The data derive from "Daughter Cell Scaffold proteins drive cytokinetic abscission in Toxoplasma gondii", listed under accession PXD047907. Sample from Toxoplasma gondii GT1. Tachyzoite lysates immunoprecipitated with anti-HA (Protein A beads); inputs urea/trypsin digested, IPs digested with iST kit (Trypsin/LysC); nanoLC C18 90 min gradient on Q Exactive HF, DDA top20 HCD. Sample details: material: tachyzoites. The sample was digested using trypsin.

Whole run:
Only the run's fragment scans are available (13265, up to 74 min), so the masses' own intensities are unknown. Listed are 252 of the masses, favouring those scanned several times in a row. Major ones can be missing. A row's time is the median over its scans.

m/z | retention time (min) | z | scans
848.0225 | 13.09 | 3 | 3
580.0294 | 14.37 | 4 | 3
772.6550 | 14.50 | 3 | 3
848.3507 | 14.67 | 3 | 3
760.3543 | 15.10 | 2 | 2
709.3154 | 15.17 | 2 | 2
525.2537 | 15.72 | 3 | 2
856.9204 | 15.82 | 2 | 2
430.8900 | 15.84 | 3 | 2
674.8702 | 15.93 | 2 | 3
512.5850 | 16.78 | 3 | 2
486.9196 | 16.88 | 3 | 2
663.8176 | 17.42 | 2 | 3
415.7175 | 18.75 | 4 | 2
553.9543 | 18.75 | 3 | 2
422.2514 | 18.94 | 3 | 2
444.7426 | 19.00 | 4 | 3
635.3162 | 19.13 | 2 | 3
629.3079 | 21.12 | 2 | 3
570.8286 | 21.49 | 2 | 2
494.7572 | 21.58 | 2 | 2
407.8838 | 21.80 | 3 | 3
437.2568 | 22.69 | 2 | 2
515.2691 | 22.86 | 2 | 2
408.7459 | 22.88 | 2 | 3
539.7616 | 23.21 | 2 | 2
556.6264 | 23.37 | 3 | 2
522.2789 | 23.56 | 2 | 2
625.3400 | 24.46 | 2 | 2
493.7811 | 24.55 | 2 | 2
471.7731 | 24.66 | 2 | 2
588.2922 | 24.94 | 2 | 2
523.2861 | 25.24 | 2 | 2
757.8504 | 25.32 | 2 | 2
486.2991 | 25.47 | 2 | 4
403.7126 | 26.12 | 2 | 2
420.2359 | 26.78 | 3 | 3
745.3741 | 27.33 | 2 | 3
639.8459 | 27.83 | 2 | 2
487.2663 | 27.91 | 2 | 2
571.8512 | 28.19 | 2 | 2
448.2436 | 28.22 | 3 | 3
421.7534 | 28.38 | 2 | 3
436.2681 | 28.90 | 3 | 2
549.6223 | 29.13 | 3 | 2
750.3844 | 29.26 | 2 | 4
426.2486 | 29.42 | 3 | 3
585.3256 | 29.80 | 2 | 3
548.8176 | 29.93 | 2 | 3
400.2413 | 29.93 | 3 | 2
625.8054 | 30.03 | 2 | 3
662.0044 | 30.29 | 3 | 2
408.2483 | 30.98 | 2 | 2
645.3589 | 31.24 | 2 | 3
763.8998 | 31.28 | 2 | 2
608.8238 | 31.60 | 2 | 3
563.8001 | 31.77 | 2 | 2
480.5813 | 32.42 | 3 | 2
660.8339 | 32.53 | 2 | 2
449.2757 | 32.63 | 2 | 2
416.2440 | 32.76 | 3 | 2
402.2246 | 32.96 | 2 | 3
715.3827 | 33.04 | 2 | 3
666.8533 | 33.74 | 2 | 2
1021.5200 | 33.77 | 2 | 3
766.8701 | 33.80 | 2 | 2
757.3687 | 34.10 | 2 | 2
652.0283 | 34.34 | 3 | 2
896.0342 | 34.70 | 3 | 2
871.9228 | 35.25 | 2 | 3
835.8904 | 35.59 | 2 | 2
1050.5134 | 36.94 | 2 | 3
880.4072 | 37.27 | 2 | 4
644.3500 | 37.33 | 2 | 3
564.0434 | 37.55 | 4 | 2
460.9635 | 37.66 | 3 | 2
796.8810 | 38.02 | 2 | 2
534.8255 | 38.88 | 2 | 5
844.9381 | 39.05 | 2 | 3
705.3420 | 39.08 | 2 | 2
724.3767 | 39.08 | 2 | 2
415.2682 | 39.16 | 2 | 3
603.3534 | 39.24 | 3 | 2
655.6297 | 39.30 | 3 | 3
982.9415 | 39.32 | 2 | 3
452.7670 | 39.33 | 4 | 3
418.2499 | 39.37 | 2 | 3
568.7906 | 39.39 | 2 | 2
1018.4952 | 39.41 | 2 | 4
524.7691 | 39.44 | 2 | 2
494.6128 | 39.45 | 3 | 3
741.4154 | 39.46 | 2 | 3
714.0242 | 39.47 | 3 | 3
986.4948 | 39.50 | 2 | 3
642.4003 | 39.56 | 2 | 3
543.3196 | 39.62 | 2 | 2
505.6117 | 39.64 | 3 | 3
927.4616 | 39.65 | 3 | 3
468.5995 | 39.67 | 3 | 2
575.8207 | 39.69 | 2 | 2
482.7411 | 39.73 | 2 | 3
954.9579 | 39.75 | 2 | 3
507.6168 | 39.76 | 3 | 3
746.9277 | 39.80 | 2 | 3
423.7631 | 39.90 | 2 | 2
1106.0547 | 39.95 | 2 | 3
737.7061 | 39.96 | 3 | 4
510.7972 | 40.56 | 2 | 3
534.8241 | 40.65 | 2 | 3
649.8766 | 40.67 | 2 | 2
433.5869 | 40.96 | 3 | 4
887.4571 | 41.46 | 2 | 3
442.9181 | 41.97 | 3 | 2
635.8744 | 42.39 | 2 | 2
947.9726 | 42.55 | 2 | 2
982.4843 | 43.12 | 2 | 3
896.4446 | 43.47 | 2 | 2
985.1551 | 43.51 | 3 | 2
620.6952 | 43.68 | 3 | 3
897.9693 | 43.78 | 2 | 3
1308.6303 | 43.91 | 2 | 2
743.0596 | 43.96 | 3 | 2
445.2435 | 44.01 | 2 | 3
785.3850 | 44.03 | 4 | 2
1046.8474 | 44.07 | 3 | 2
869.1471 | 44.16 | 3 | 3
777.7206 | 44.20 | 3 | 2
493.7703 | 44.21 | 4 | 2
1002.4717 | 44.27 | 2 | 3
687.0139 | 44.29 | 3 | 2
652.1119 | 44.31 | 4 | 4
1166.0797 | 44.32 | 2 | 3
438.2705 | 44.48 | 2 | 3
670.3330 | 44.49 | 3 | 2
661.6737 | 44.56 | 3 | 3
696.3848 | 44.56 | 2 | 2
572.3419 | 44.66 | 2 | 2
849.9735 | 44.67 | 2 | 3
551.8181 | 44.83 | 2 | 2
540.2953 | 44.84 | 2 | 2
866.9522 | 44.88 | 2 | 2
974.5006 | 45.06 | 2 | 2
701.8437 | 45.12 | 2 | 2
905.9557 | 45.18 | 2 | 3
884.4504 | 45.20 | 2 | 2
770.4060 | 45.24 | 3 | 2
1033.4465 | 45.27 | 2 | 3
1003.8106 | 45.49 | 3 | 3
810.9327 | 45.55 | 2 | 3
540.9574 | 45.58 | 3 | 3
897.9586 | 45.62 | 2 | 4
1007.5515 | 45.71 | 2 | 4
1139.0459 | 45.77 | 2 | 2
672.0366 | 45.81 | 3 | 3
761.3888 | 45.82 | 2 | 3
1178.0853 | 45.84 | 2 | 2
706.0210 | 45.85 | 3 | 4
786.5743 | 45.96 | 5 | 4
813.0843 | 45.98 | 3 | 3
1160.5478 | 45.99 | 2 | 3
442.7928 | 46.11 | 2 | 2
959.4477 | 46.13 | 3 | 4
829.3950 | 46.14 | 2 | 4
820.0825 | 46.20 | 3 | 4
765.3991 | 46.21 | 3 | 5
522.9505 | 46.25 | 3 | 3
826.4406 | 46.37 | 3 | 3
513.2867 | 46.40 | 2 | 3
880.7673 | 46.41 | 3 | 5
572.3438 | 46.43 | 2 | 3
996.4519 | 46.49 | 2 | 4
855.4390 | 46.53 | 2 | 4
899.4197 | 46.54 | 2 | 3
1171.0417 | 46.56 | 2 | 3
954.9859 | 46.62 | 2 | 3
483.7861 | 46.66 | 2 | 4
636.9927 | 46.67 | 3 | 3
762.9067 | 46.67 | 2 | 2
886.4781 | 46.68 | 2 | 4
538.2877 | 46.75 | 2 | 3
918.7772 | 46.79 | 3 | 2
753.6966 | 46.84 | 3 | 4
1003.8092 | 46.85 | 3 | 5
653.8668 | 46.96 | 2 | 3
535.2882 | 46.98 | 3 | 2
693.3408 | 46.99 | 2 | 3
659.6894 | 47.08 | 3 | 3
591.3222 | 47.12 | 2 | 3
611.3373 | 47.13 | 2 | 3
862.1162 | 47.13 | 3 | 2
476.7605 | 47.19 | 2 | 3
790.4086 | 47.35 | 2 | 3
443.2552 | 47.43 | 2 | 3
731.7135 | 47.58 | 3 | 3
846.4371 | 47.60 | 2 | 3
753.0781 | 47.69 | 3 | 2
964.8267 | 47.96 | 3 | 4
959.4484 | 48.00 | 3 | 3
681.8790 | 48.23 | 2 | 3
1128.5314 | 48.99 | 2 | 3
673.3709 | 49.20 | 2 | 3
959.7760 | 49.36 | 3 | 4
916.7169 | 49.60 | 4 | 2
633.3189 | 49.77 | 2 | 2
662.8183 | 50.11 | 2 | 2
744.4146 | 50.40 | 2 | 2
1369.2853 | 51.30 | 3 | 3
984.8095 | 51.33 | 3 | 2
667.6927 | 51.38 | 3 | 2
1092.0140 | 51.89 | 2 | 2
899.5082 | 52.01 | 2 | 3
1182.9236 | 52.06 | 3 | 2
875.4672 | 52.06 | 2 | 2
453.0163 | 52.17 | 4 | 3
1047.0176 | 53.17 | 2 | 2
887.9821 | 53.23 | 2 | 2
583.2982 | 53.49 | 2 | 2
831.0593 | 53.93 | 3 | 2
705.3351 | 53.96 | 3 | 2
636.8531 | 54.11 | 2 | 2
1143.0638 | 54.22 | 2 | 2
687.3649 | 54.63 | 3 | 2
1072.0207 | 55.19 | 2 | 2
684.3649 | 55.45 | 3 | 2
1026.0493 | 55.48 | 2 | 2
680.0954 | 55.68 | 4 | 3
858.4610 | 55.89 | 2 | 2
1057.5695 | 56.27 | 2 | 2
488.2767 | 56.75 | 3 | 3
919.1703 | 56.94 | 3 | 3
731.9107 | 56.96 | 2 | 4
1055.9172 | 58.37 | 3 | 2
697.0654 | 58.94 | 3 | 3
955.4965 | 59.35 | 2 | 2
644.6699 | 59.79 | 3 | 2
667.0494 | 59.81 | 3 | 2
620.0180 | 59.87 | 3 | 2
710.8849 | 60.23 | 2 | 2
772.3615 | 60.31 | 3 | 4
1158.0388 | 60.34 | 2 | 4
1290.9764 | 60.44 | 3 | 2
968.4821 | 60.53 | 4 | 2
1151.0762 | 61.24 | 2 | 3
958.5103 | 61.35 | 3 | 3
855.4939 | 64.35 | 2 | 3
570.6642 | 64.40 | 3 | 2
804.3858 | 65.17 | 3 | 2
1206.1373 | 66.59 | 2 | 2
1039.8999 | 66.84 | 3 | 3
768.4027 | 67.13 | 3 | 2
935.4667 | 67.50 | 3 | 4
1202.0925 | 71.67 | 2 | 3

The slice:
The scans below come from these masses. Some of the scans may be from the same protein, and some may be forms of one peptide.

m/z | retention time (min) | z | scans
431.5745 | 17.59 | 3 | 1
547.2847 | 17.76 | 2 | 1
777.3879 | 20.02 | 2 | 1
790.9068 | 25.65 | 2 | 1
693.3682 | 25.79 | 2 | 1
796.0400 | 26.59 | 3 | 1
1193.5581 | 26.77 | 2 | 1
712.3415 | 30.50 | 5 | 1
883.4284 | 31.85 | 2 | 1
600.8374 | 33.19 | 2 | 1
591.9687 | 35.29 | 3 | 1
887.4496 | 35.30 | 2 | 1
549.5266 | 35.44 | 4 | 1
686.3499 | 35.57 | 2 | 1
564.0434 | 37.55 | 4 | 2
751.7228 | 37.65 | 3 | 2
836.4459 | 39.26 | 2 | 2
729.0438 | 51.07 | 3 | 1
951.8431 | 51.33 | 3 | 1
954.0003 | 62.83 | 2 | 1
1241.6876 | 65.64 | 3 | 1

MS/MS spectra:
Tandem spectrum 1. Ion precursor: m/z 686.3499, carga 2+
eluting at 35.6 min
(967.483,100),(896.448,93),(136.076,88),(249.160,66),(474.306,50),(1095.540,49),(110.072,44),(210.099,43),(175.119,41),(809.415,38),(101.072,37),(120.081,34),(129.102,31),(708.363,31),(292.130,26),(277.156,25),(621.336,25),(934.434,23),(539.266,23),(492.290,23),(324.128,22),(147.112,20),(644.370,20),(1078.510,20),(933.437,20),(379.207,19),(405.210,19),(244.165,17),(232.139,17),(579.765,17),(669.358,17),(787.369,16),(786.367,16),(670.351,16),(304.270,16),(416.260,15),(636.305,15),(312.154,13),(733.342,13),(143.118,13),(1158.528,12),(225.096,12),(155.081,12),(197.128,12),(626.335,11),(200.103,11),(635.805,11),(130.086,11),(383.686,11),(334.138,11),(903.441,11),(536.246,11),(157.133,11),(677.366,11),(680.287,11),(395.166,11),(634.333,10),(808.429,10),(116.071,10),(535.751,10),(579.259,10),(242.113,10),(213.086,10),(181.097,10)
Proposed sequence: IYQASTSELFGR (99%)
Fragment assignments: 175.12 = y1, 232.14 = y2, 379.21 = y3, 492.29 = y4, 621.34 = y5, 708.36 = y6, 809.42 = y7, 896.45 = y8, 967.48 = y9, 1095.54 = y10, 277.16 = b2, 405.21 = b3, 1078.51 = y10-NH3, 539.27 = y10-H2O++, 733.34 = b7-H2O, 249.16 = a2, 200.10 = internal QA, 292.13 = internal YQ, 101.07 = immonium Q, 120.08 = immonium F, 136.08 = immonium Y

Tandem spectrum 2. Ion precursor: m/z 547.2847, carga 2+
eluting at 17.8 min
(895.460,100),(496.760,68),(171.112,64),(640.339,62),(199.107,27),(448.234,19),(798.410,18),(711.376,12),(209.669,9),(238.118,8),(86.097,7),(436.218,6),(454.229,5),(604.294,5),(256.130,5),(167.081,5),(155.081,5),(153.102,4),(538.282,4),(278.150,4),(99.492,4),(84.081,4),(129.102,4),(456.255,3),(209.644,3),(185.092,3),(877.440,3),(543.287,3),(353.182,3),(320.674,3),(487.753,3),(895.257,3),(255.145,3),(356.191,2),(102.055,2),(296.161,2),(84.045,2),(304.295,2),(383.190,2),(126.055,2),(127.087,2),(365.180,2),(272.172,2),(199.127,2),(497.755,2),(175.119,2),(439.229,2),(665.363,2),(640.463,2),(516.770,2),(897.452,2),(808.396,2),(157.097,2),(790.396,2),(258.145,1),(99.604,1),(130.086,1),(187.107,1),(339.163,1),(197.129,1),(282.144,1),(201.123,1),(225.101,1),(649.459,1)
Proposed sequence: TPPSAPSPSPR (99%)
Fragment assignments: 175.12 = y1, 272.17 = y2, 456.26 = y4, 543.29 = y5, 640.34 = y6, 320.67 = y6++, 711.38 = y7, 356.19 = y7++, 798.41 = y8, 895.46 = y9, 448.23 = y9++, 496.76 = y10++, 199.11 = b2, 296.16 = b3, 383.19 = b4, 454.23 = b5, 255.15 = y2-NH3, 439.23 = y4-NH3, 487.75 = y10-H2O++, 278.15 = b3-H2O, 365.18 = b4-H2O, 436.22 = b5-H2O, 171.11 = a2, 538.28 = prec-H2O++, 157.10 = internal PS-CO, 167.08 = internal PS-H2O, 185.09 = internal PS, 238.12 = internal PSA-H2O, 256.13 = internal PSA, 282.14 = internal PPS, 353.18 = internal PPSA

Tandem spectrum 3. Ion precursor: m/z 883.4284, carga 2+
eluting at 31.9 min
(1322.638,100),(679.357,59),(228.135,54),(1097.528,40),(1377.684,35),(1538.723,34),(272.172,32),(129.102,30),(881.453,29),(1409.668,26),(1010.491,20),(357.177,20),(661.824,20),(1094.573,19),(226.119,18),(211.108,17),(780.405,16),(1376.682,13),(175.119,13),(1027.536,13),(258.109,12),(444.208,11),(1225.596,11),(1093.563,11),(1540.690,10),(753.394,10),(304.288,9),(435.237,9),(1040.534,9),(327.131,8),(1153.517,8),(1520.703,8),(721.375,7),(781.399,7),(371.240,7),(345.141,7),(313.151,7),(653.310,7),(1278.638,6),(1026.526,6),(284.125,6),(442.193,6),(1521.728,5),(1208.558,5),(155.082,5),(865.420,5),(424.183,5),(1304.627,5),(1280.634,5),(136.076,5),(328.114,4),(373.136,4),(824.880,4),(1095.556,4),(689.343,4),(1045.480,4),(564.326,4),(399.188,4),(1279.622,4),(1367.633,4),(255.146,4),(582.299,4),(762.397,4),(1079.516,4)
Proposed sequence: VQESPQSETTPFYPR (99%)
Fragment assignments: 175.12 = y1, 272.17 = y2, 435.24 = y3, 582.30 = y4, 679.36 = y5, 780.41 = y6, 881.45 = y7, 1010.49 = y8, 1097.53 = y9, 1225.60 = y10, 1322.64 = y11, 661.82 = y11++, 1409.67 = y12, 1538.72 = y13, 228.14 = b2, 357.18 = b3, 444.21 = b4, 255.15 = y2-NH3, 762.40 = y6-H2O, 1079.52 = y9-H2O, 1208.56 = y10-NH3, 1304.63 = y11-H2O, 653.31 = y11-NH3++, 1520.70 = y13-H2O, 824.88 = y14-H2O++, 211.11 = b2-NH3, 226.12 = internal PQ, 258.11 = internal QE, 313.15 = internal SPQ, 327.13 = internal QES-H2O, 345.14 = internal QES, 442.19 = internal QESP, 136.08 = immonium Y

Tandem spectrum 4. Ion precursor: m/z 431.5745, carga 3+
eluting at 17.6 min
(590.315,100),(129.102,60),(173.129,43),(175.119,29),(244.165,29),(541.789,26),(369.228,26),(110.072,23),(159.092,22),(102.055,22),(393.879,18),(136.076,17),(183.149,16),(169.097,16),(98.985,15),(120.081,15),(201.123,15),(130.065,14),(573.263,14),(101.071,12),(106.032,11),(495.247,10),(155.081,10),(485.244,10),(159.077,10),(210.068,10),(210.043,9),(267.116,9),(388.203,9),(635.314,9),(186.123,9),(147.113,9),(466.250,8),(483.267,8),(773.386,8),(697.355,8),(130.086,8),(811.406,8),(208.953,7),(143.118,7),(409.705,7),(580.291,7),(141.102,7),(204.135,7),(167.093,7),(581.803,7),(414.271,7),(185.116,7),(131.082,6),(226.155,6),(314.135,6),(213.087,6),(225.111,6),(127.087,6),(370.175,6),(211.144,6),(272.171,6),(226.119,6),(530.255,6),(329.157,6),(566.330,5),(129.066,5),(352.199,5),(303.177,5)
Proposed sequence: LPIRDQSNPPR (99%)
Fragment assignments: 175.12 = y1, 272.17 = y2, 369.23 = y3, 185.12 = y3++, 483.27 = y4, 485.24 = y8++, 541.79 = y9++, 590.32 = y10++, 393.88 = y10+++, 211.14 = b2, 352.20 = y3-NH3, 581.80 = y10-NH3++, 183.15 = a2, 101.07 = immonium Q

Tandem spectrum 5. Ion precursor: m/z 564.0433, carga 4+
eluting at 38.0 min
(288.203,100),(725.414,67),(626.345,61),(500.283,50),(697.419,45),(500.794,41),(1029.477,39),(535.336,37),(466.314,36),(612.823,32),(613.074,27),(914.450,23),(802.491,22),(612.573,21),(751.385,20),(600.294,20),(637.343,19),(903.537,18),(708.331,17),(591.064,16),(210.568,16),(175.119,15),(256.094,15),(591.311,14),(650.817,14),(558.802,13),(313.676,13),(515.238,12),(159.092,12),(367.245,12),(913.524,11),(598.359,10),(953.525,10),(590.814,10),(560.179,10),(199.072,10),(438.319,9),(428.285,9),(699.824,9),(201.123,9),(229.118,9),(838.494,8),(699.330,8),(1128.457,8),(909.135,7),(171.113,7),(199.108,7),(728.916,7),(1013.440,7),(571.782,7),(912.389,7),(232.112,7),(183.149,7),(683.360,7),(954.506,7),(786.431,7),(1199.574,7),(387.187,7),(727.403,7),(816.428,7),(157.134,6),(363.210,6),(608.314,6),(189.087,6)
Proposed sequence: RPLVC(cam)VLDTGIDYNHPDLR (99%)
Fragment assignments: 175.12 = y1, 288.20 = y2, 500.28 = y4, 637.34 = y5, 751.39 = y6, 914.45 = y7, 1029.48 = y8, 515.24 = y8++, 571.78 = y9++, 1199.57 = y10, 600.29 = y10++, 650.82 = y11++, 708.33 = y12++, 367.25 = b3, 466.31 = b4, 626.35 = b5, 313.68 = b5++, 725.41 = b6, 363.21 = b6++, 838.49 = b7, 953.53 = b8, 699.33 = y12-H2O++, 699.82 = y12-NH3++, 438.32 = a4, 697.42 = a6, 171.11 = internal GI, 201.12 = internal LD-CO, 229.12 = internal LD, 387.19 = internal LDTG

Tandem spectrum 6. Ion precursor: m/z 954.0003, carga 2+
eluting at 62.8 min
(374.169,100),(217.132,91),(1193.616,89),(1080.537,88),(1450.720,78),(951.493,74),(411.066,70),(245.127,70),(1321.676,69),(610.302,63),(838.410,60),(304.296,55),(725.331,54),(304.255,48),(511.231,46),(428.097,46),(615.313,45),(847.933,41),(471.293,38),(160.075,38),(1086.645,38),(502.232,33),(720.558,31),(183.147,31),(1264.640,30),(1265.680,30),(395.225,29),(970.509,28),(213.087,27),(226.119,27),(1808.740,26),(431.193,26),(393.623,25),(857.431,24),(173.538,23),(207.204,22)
Proposed sequence: VLPFEGALELLDVC(cam)GFK (99%)
Fragment assignments: 511.23 = y4, 610.30 = y5, 725.33 = y6, 838.41 = y7, 951.49 = y8, 1080.54 = y9, 1193.62 = y10, 1321.68 = y12, 1450.72 = y13, 217.13 = internal PF-CO, 245.13 = internal PF, 374.17 = internal PFE, 431.19 = internal PFEG, 502.23 = internal PFEGA, 615.31 = internal PFEGAL

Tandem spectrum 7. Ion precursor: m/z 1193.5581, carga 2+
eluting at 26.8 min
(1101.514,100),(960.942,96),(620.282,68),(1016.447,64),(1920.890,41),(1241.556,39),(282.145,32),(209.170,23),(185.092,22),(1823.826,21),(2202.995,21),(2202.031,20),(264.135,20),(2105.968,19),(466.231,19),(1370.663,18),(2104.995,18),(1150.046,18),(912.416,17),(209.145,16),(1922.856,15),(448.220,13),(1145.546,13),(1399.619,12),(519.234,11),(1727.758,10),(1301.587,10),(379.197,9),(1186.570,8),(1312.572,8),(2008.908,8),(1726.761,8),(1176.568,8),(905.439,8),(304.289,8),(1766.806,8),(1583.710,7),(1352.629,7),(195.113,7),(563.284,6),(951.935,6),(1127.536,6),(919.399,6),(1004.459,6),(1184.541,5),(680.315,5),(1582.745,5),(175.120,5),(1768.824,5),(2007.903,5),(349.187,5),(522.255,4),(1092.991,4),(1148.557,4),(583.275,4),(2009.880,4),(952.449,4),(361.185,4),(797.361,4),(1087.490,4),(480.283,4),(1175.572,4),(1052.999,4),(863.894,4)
Proposed sequence: SPPPSPPPTESAPGAPPSDTPSC(cam)R (99%)
Fragment assignments: 175.12 = y1, 519.23 = y4, 620.28 = y5, 919.40 = y8, 1016.45 = y9, 1087.49 = y10, 1241.56 = y12, 1312.57 = y13, 1399.62 = y14, 1726.76 = y17, 863.89 = y17++, 1823.83 = y18, 912.42 = y18++, 1920.89 = y19, 960.94 = y19++, 2007.90 = y20, 1004.46 = y20++, 2105.00 = y21, 1053.00 = y21++, 2202.03 = y22, 1101.51 = y22++, 1150.05 = y23++, 185.09 = b2, 282.15 = b3, 379.20 = b4, 466.23 = b5, 563.28 = b6, 1145.55 = b12, 1370.66 = b15, 1766.81 = b19, 951.94 = y19-H2O++, 1092.99 = y22-NH3++, 264.14 = b3-H2O, 361.19 = b4-H2O, 448.22 = b5-H2O, 1127.54 = b12-H2O, 1352.63 = b15-H2O, 1184.54 = prec-H2O++, 195.11 = internal PP, 522.26 = internal PPPTE, 583.28 = internal PPTESA, 1727.76 = y17 13C, 2008.91 = y20 13C

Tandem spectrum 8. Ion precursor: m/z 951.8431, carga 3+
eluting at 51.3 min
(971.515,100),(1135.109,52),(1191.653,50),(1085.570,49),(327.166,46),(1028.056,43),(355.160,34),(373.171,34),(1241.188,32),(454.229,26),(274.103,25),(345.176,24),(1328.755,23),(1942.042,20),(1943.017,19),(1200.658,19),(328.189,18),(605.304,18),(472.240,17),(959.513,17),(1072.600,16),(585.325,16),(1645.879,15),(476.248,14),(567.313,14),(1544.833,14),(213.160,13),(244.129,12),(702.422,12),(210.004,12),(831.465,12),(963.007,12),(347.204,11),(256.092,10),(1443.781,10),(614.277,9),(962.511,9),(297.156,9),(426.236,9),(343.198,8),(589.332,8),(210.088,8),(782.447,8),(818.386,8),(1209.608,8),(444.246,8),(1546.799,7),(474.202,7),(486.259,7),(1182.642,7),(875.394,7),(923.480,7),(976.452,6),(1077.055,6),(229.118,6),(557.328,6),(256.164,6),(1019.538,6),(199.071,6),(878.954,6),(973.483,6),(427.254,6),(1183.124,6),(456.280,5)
Proposed sequence: ESGVVLVDLPAQTTDKQLQELIETAR (99%)
Fragment assignments: 347.20 = y3, 476.25 = y4, 589.33 = y5, 702.42 = y6, 831.47 = y7, 959.51 = y8, 1072.60 = y9, 1200.66 = y10, 1328.76 = y11, 1443.78 = y12, 1544.83 = y13, 1645.88 = y14, 1942.04 = y17, 971.52 = y17++, 1028.06 = y18++, 1085.57 = y19++, 1135.11 = y20++, 1191.65 = y21++, 1241.19 = y22++, 274.10 = b3, 373.17 = b4, 472.24 = b5, 585.33 = b6, 343.20 = y6-NH3++, 1182.64 = y10-H2O, 878.95 = y15-NH3++, 962.51 = y17-H2O++, 963.01 = y17-NH3++, 1019.54 = y18-NH3++, 1077.06 = y19-NH3++, 1183.12 = y21-NH3++, 199.07 = b2-H2O, 256.09 = b3-H2O, 355.16 = b4-H2O, 454.23 = b5-H2O, 567.31 = b6-H2O, 345.18 = a4, 444.25 = a5, 557.33 = a6, 213.16 = internal VL, 229.12 = internal DL, 244.13 = internal DK, 256.16 = internal GVV, 297.16 = internal PAQ, 328.19 = internal LVD, 427.25 = internal VLVD, 614.28 = internal PAQTTD

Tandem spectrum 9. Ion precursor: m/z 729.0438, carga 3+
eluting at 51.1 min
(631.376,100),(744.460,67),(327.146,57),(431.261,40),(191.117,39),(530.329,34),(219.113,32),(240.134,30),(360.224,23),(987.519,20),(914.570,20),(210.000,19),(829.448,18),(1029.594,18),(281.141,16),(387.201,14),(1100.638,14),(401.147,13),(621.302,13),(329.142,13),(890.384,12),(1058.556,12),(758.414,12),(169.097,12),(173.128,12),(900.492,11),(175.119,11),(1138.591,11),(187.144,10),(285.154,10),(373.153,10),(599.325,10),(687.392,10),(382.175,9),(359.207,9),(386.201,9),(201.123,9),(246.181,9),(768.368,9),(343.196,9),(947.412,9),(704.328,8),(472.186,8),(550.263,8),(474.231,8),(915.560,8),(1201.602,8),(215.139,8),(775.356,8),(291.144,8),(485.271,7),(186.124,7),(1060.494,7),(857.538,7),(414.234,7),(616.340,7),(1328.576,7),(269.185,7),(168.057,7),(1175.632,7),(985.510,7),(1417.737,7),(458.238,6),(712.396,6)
Proposed sequence: AFYPAAFSTEADGLITVANVK (99%)
Fragment assignments: 246.18 = y2, 360.22 = y3, 431.26 = y4, 530.33 = y5, 631.38 = y6, 744.46 = y7, 857.54 = y8, 914.57 = y9, 1029.59 = y10, 1100.64 = y11, 219.11 = b2, 382.18 = b3, 550.26 = b5, 621.30 = b6, 768.37 = b7, 1328.58 = b13, 343.20 = y3-NH3, 414.23 = y4-NH3, 191.12 = a2, 169.10 = internal PA, 173.13 = internal TV-CO, 187.14 = internal IT-CO, 201.12 = internal TV, 215.14 = internal IT, 240.13 = internal PAA, 285.15 = internal VAN, 386.20 = internal TVAN, 387.20 = internal PAAF, 474.23 = internal PAAFS

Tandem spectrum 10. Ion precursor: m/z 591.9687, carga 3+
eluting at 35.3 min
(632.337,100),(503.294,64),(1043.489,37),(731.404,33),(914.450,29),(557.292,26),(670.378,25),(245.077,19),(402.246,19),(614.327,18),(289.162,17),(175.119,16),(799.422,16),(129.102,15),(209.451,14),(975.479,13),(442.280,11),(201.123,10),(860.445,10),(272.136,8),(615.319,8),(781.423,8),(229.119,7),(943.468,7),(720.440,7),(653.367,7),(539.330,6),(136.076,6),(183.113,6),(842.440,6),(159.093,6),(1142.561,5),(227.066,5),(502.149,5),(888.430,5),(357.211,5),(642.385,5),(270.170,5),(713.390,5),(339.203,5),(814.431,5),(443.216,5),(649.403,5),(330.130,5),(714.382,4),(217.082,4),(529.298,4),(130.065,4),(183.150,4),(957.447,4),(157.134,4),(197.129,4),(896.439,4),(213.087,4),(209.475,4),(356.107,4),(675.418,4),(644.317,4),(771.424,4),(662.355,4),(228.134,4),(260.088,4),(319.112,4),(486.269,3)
Proposed sequence: KVEAEIEDEVETLNR (99%)
Fragment assignments: 175.12 = y1, 289.16 = y2, 402.25 = y3, 503.29 = y4, 632.34 = y5, 731.40 = y6, 860.45 = y7, 975.48 = y8, 357.21 = b3, 557.29 = b5, 670.38 = b6, 799.42 = b7, 914.45 = b8, 1043.49 = b9, 1142.56 = b10, 272.14 = y2-NH3, 486.27 = y4-NH3, 614.33 = y5-H2O, 713.39 = y6-H2O, 714.38 = y6-NH3, 842.44 = y7-H2O, 339.20 = b3-H2O, 896.44 = b8-H2O, 529.30 = a5, 642.39 = a6, 771.42 = a7, 201.12 = internal VE-CO, 217.08 = internal ED-CO, 227.07 = internal ED-H2O, 228.13 = internal LN, 229.12 = internal VE, 245.08 = internal ED, 330.13 = internal EAE, 443.22 = internal EAEI

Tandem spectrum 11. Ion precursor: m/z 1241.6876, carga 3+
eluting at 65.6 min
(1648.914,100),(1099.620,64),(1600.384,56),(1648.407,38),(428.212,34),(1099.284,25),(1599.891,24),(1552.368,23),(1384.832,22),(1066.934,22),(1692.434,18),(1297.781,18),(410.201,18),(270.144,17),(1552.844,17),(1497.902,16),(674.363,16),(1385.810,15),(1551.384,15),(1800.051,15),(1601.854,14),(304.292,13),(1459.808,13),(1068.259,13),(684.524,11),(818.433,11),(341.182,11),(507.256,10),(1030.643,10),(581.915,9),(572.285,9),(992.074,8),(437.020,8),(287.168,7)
Proposed sequence: TPAASPPPSPFLLAASFASLGSSALSPAVRPGIFSLLK (90%)
Fragment assignments: 1030.64 = y9, 1297.78 = y12, 1384.83 = y13, 1497.90 = y14, 1800.05 = y18, 1551.38 = y31++, 1599.89 = y32++, 1648.41 = y33++, 270.14 = b3, 341.18 = b4, 428.21 = b5, 992.07 = y20-NH3++, 410.20 = b5-H2O, 507.26 = b6-H2O, 1600.38 = y32++ 13C, 1648.91 = y33++ 13C

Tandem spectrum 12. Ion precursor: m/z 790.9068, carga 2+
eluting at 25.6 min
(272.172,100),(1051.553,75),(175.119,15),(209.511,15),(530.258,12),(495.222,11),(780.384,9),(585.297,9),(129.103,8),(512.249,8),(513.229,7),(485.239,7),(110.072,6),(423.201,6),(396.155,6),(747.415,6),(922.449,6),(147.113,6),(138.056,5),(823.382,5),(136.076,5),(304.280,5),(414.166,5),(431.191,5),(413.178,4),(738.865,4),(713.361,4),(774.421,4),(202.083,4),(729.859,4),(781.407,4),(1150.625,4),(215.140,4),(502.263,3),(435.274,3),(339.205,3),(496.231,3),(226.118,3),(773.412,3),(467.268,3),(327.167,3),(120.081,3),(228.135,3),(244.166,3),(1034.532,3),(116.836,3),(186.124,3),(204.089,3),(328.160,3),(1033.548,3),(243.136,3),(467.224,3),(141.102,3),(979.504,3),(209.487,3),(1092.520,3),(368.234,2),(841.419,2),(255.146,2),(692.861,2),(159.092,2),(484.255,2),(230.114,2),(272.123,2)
Proposed sequence: AGTSNVPLQQPTDPR (98%)
Fragment assignments: 175.12 = y1, 272.17 = y2, 585.30 = y5, 713.36 = y6, 841.42 = y7, 1051.55 = y9, 1150.63 = y10, 230.11 = b3, 431.19 = b5, 530.26 = b6, 255.15 = y2-NH3, 1033.55 = y9-H2O, 1034.53 = y9-NH3, 413.18 = b5-H2O, 414.17 = b5-NH3, 512.25 = b6-H2O, 513.23 = b6-NH3, 502.26 = a6, 202.08 = internal SN, 226.12 = internal QP, 327.17 = internal QPT, 339.21 = internal PLQ

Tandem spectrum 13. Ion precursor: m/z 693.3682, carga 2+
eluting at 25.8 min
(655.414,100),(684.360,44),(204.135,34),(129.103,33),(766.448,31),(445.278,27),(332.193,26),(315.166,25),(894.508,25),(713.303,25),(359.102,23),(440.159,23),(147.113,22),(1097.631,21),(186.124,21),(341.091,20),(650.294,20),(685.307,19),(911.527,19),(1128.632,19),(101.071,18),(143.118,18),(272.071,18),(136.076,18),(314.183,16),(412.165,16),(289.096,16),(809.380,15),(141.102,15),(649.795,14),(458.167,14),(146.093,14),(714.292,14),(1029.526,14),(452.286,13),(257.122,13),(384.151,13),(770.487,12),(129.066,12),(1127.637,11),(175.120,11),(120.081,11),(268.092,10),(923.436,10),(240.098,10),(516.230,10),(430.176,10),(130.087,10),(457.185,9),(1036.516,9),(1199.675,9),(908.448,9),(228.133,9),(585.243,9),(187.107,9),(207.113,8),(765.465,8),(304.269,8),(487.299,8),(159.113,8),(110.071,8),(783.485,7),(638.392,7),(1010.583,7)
Proposed sequence: QC(cam)SVQQPLLQGK (99%)
Fragment assignments: 147.11 = y1, 204.14 = y2, 332.19 = y3, 445.28 = y4, 655.41 = y6, 911.53 = y8, 1097.63 = y10, 289.10 = b2, 129.10 = y1-H2O, 130.09 = y1-NH3, 186.12 = y2-H2O, 187.11 = y2-NH3, 314.18 = y3-H2O, 315.17 = y3-NH3, 638.39 = y6-NH3, 766.45 = y7-NH3, 894.51 = y8-NH3, 272.07 = b2-NH3, 359.10 = b3-NH3, 457.19 = b4-H2O, 458.17 = b4-NH3, 585.24 = b5-H2O, 713.30 = b6-H2O, 714.29 = b6-NH3, 923.44 = b8-H2O, 1036.52 = b9-H2O, 101.07 = a1, 684.36 = prec-H2O++, 228.13 = internal VQ, 452.29 = internal QPLL

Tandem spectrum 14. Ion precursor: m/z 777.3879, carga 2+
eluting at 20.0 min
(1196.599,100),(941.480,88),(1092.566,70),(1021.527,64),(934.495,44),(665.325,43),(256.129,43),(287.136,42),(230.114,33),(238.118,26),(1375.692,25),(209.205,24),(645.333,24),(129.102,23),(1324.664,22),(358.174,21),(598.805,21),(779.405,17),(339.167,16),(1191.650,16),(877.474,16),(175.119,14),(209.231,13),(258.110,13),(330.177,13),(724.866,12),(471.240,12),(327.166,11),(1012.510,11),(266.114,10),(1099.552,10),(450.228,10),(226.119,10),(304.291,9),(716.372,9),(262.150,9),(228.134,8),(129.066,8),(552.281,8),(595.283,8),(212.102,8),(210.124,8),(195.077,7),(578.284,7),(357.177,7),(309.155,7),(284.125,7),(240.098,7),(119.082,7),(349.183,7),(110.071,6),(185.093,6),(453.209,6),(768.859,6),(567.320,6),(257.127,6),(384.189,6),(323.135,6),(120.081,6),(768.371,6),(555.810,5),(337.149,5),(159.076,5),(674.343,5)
Proposed sequence: TQGAPSAPQAPQSASR (99%)
Fragment assignments: 175.12 = y1, 262.15 = y2, 645.33 = y6, 716.37 = y7, 941.48 = y9, 471.24 = y9++, 1012.51 = y10, 1099.55 = y11, 1196.60 = y12, 598.81 = y12++, 1324.66 = y14, 230.11 = b2, 287.14 = b3, 358.17 = b4, 212.10 = b2-H2O, 595.28 = b7-H2O, 330.18 = a4, 226.12 = internal GAP, 238.12 = internal APS-H2O, 256.13 = internal APS, 257.13 = internal QGA, 327.17 = internal APSA, 384.19 = internal SAPQ, 552.28 = internal PSAPQA

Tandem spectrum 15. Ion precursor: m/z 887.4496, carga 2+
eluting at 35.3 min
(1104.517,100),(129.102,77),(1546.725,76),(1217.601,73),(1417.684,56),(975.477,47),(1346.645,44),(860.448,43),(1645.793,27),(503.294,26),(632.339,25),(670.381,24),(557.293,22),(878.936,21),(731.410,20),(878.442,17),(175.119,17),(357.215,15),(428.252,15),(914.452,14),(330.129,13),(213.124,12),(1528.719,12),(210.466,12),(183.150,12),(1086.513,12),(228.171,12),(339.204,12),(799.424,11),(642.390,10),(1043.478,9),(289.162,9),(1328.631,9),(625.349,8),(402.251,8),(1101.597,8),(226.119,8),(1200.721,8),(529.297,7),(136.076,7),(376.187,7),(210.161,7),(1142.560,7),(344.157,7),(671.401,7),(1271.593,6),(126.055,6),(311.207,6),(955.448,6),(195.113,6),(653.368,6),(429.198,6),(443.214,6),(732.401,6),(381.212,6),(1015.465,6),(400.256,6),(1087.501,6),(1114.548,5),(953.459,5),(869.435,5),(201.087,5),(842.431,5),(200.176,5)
Same neutral mass as scan 10, at another charge and at about the same time. Shared peaks include scan 10's y1, y2, y3, y4, y5, y6, y7 and y8.
Proposed sequence: KVEAEIEDEVETLNR (99%)
Fragment assignments: 175.12 = y1, 289.16 = y2, 402.25 = y3, 503.29 = y4, 632.34 = y5, 731.41 = y6, 860.45 = y7, 975.48 = y8, 1104.52 = y9, 1217.60 = y10, 1346.65 = y11, 1417.68 = y12, 1546.73 = y13, 1645.79 = y14, 228.17 = b2, 357.22 = b3, 428.25 = b4, 557.29 = b5, 670.38 = b6, 799.42 = b7, 914.45 = b8, 1142.56 = b10, 1271.59 = b11, 842.43 = y7-H2O, 1086.51 = y9-H2O, 1087.50 = y9-NH3, 1328.63 = y11-H2O, 1528.72 = y13-H2O, 210.16 = b2-H2O, 339.20 = b3-H2O, 200.18 = a2, 400.26 = a4, 529.30 = a5, 878.44 = prec-H2O++, 878.94 = prec-NH3++, 201.09 = internal EA, 330.13 = internal EAE, 429.20 = internal VEAE, 443.21 = internal EAEI

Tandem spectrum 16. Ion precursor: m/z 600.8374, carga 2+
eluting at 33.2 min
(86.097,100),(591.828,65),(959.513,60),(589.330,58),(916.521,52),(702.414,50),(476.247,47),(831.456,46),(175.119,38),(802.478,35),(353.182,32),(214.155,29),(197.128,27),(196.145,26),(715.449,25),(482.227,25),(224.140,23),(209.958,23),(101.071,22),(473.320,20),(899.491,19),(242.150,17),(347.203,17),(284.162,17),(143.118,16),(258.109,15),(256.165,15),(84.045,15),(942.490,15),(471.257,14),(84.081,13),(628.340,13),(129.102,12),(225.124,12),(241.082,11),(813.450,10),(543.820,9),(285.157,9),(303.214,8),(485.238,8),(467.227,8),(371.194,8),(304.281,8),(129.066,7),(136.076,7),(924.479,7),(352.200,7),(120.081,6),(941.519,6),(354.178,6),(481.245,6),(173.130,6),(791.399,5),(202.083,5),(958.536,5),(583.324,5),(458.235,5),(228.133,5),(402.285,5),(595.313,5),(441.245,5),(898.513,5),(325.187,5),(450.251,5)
Against scan 8, the neutral mass is about 1652.85 Da lighter. Recurring here: that scan's y3, y4, y5, y6, y7 and y8.
Proposed sequence: QLQELIETAR (99%)
Fragment assignments: 175.12 = y1, 347.20 = y3, 476.25 = y4, 589.33 = y5, 702.41 = y6, 831.46 = y7, 959.51 = y8, 242.15 = b2, 458.24 = y4-H2O, 813.45 = y7-H2O, 942.49 = y8-NH3, 471.26 = y8-H2O++, 224.14 = b2-H2O, 225.12 = b2-NH3, 352.20 = b3-H2O, 353.18 = b3-NH3, 481.25 = b4-H2O, 482.23 = b4-NH3, 595.31 = b5-NH3, 101.07 = a1, 214.16 = a2, 591.83 = prec-H2O++, 258.11 = internal QE, 371.19 = internal LQE, 84.05 = immonium E-H2O, 86.10 = immonium L/I

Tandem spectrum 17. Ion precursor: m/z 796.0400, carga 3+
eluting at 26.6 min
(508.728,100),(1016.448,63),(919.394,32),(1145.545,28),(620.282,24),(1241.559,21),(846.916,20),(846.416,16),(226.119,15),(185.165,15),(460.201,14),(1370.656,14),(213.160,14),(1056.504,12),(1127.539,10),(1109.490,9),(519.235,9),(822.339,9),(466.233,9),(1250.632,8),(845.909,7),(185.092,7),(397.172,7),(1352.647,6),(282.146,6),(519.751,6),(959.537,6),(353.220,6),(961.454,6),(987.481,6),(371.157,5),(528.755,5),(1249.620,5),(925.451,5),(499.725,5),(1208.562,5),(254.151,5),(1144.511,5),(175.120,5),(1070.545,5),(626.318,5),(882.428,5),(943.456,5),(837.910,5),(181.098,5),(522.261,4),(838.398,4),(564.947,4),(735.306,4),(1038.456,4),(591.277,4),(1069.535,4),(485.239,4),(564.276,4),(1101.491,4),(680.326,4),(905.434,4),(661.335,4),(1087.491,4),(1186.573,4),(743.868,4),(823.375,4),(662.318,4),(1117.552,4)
The same neutral mass as scan 7, at another charge and at about the same time. The peaks in common include scan 7's b15, y1, y4, y5, y8, y9, y10 and y12.
Proposed sequence: SPPPSPPPTESAPGAPPSDTPSC(cam)R (99%)
Fragment assignments: 175.12 = y1, 519.24 = y4, 620.28 = y5, 735.31 = y6, 822.34 = y7, 919.39 = y8, 460.20 = y8++, 1016.45 = y9, 508.73 = y9++, 1087.49 = y10, 1144.51 = y11, 1241.56 = y12, 185.09 = b2, 282.15 = b3, 466.23 = b5, 987.48 = b10, 1145.55 = b12, 1370.66 = b15, 499.73 = y9-H2O++, 1056.50 = b11-H2O, 1127.54 = b12-H2O, 1352.65 = b15-H2O, 254.15 = a3, 1117.55 = a12, 226.12 = internal APG, 397.17 = internal PPSD

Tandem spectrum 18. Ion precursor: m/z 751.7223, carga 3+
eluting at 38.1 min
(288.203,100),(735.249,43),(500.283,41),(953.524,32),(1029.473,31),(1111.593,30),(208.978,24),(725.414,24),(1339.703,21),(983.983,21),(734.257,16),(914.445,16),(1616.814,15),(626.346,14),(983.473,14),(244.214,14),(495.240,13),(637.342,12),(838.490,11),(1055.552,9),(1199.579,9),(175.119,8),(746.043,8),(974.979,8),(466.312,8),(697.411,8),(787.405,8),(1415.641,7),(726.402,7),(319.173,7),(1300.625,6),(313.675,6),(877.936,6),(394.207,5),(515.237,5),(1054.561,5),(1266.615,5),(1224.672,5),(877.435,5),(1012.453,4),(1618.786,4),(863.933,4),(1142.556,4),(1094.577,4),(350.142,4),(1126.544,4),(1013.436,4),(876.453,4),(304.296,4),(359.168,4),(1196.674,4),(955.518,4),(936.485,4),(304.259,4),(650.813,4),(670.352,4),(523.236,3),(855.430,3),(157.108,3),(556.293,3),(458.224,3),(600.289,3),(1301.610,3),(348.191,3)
The same neutral mass as scan 5, at another charge and at about the same time. Recurring here: scan 5's y4, y5, y7, y8, y8++, y10, y10++ and y11++.
Proposed sequence: RPLVC(cam)VLDTGIDYNHPDLR (99%)
Fragment assignments: 175.12 = y1, 288.20 = y2, 500.28 = y4, 637.34 = y5, 319.17 = y5++, 914.45 = y7, 1029.47 = y8, 515.24 = y8++, 1142.56 = y9, 1199.58 = y10, 600.29 = y10++, 1300.63 = y11, 650.81 = y11++, 1415.64 = y12, 466.31 = b4, 626.35 = b5, 313.68 = b5++, 725.41 = b6, 838.49 = b7, 953.52 = b8, 1054.56 = b9, 1111.59 = b10, 556.29 = b10++, 1224.67 = b11, 1339.70 = b12, 670.35 = b12++, 1616.81 = b14, 877.44 = b15++, 983.47 = b17++, 157.11 = y1-H2O, 1012.45 = y8-NH3, 936.49 = b8-NH3, 1094.58 = b10-NH3, 974.98 = b17-NH3++, 697.41 = a6, 1196.67 = a11, 746.04 = prec-NH3+++, 877.94 = b15++ 13C, 983.98 = b17++ 13C

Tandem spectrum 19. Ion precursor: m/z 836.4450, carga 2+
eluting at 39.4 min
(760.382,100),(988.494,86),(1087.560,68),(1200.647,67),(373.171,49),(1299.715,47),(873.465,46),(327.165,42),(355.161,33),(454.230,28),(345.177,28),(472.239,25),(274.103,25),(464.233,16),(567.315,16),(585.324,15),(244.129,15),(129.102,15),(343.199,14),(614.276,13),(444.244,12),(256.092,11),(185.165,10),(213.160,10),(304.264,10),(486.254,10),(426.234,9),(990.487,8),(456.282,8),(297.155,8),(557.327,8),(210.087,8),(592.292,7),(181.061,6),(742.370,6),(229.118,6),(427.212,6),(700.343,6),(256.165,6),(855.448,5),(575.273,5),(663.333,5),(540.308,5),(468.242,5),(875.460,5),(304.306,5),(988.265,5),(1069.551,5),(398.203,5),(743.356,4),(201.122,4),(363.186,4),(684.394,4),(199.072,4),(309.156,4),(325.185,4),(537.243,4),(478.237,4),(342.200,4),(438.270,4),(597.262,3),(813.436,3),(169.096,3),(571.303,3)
Compared with scan 8, this peptide measures about 1181.63 Da lighter. The peaks in common include scan 8's b3, b4, b5 and b6.
Proposed sequence: ESGVVLVDLPAQTTDK (99%)
Fragment assignments: 363.19 = y3, 464.23 = y4, 592.29 = y5, 663.33 = y6, 760.38 = y7, 873.47 = y8, 988.49 = y9, 1087.56 = y10, 1200.65 = y11, 1299.72 = y12, 274.10 = b3, 373.17 = b4, 472.24 = b5, 585.32 = b6, 684.39 = b7, 129.10 = y1-H2O, 244.13 = y2-H2O, 345.18 = y3-H2O, 742.37 = y7-H2O, 743.36 = y7-NH3, 855.45 = y8-H2O, 1069.55 = y10-H2O, 199.07 = b2-H2O, 256.09 = b3-H2O, 355.16 = b4-H2O, 454.23 = b5-H2O, 567.32 = b6-H2O, 444.24 = a5, 557.33 = a6, 169.10 = internal PA, 185.17 = internal VL-CO, 201.12 = internal DL-CO, 213.16 = internal VL, 229.12 = internal DL, 256.17 = internal GVV, 297.16 = internal PAQ, 343.20 = internal SGVV, 398.20 = internal PAQT, 614.28 = internal PAQTTD

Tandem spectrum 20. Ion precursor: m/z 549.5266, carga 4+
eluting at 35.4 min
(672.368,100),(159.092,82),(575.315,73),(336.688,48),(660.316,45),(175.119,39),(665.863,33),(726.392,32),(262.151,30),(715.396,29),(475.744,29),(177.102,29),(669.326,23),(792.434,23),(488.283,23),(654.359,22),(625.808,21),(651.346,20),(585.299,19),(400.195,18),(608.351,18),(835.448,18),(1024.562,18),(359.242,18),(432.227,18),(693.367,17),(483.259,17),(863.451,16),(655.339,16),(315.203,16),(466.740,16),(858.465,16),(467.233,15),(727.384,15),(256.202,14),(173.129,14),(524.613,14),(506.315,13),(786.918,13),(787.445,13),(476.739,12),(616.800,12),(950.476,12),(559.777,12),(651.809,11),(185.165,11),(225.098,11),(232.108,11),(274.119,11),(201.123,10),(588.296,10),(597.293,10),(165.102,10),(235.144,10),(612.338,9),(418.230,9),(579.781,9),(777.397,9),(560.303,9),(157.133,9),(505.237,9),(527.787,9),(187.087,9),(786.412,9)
Proposed sequence: RGADIVNHSWGGSWPSEALR (99%)
Fragment assignments: 175.12 = y1, 359.24 = y3, 488.28 = y4, 575.32 = y5, 672.37 = y6, 336.69 = y6++, 400.20 = b4, 726.39 = b7, 863.45 = b8, 432.23 = b8++, 950.48 = b9, 475.74 = b9++, 597.29 = b11++, 625.81 = b12++, 669.33 = b13++, 654.36 = y6-H2O, 655.34 = y6-NH3, 466.74 = b9-H2O++, 467.23 = b9-NH3++, 559.78 = b10-H2O++, 588.30 = b11-H2O++, 616.80 = b12-H2O++, 660.32 = b13-H2O++, 225.10 = internal HS, 274.12 = internal SW, 159.09 = immonium W

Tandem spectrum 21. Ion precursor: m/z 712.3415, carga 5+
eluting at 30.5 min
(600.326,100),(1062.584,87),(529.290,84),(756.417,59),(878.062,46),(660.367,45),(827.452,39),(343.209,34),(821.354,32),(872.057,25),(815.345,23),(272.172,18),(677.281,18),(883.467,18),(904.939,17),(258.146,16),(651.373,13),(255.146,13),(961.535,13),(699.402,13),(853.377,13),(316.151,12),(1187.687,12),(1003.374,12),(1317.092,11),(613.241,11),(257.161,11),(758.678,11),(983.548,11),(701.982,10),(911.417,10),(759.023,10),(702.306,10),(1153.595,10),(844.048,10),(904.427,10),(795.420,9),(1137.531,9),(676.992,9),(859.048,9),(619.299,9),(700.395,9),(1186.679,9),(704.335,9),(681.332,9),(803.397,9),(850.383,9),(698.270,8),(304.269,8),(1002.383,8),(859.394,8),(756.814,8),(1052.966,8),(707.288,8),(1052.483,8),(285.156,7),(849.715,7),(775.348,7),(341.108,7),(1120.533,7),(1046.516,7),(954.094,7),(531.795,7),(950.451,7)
Proposed sequence: ENDPADDHSHGTHVAGTIGAHGNNGIGVAGVAWAPR (90%)
Fragment assignments: 272.17 = y2, 343.21 = y3, 529.29 = y4, 600.33 = y5, 699.40 = y6, 756.42 = y7, 827.45 = y8, 983.55 = y10, 707.29 = b13++, 756.81 = b14++, 821.35 = b25+++, 859.05 = b26+++, 878.06 = b27+++, 255.15 = y2-NH3, 341.11 = b3-H2O, 698.27 = b13-H2O++, 285.16 = internal NGI

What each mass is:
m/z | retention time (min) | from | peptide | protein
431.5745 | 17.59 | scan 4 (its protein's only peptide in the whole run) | LPIRDQSNPPR | carnosine N-methyltransferase (S7W0D7) (rests on one peptide)
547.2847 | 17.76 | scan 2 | TPPSAPSPSPR | subtilisin (S7UVC6)
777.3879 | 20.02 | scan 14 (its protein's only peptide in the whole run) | TQGAPSAPQAPQSASR | Mediator complex subunit MED4 (S7UVY7) (rests on one peptide)
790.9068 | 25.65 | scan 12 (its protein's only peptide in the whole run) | AGTSNVPLQQPTDPR | RING-type E3 ubiquitin transferase (A0A125YZS6) (rests on one peptide)
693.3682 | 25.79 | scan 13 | QC(cam)SVQQPLLQGK | subtilisin (S7UVC6)
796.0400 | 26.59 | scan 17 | SPPPSPPPTESAPGAPPSDTPSC(cam)R | subtilisin (S7UVC6)
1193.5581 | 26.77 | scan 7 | SPPPSPPPTESAPGAPPSDTPSC(cam)R | subtilisin (S7UVC6)
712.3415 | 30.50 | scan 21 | ENDPADDHSHGTHVAGTIGAHGNNGIGVAGVAWAPR | subtilisin (S7UVC6)
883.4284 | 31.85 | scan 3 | VQESPQSETTPFYPR | GDP-mannose 4,6-dehydratase (S7URR8)
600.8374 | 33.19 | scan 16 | QLQELIETAR | subtilisin (S7UVC6)
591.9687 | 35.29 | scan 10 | KVEAEIEDEVETLNR | subtilisin (S7UVC6)
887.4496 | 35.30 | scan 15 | KVEAEIEDEVETLNR | subtilisin (S7UVC6)
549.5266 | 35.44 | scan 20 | RGADIVNHSWGGSWPSEALR | subtilisin (S7UVC6)
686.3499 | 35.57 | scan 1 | IYQASTSELFGR | GDP-mannose 4,6-dehydratase (S7URR8)
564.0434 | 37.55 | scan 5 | RPLVC(cam)VLDTGIDYNHPDLR | subtilisin (S7UVC6)
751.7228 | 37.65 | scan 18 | RPLVC(cam)VLDTGIDYNHPDLR | subtilisin (S7UVC6)
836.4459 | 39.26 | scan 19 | ESGVVLVDLPAQTTDK | subtilisin (S7UVC6)
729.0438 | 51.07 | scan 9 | AFYPAAFSTEADGLITVANVK | subtilisin (S7UVC6)
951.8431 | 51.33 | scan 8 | ESGVVLVDLPAQTTDKQLQELIETAR | subtilisin (S7UVC6)
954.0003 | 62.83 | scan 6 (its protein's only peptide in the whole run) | VLPFEGALELLDVC(cam)GFK | PUB domain-containing protein (S7UL75) (rests on one peptide)
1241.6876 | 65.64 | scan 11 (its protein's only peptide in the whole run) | TPAASPPPSPFLLAASFASLGSSALSPAVRPGIFSLLK | Putative eukaryotic initiation factor-4E (S7ULH3) (rests on one peptide)

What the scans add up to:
- Scans 1 and 3: 2 peptides of GDP-mannose 4,6-dehydratase (TGGT1_238940, S7URR8). These scans cover residues 126-152 of its 368 residues.
- Scans 2, 5, 7, 8, 9, 10, 13, 15, 16, 17, 18, 19, 20 and 21: 11 peptides of subtilisin (TGGT1_204050, S7UVC6). These scans cover residues 60-74, 171-196, 252-270, 306-341, 369-388, 416-436, 521-532, 604-614 and 673-696 of its 795 residues.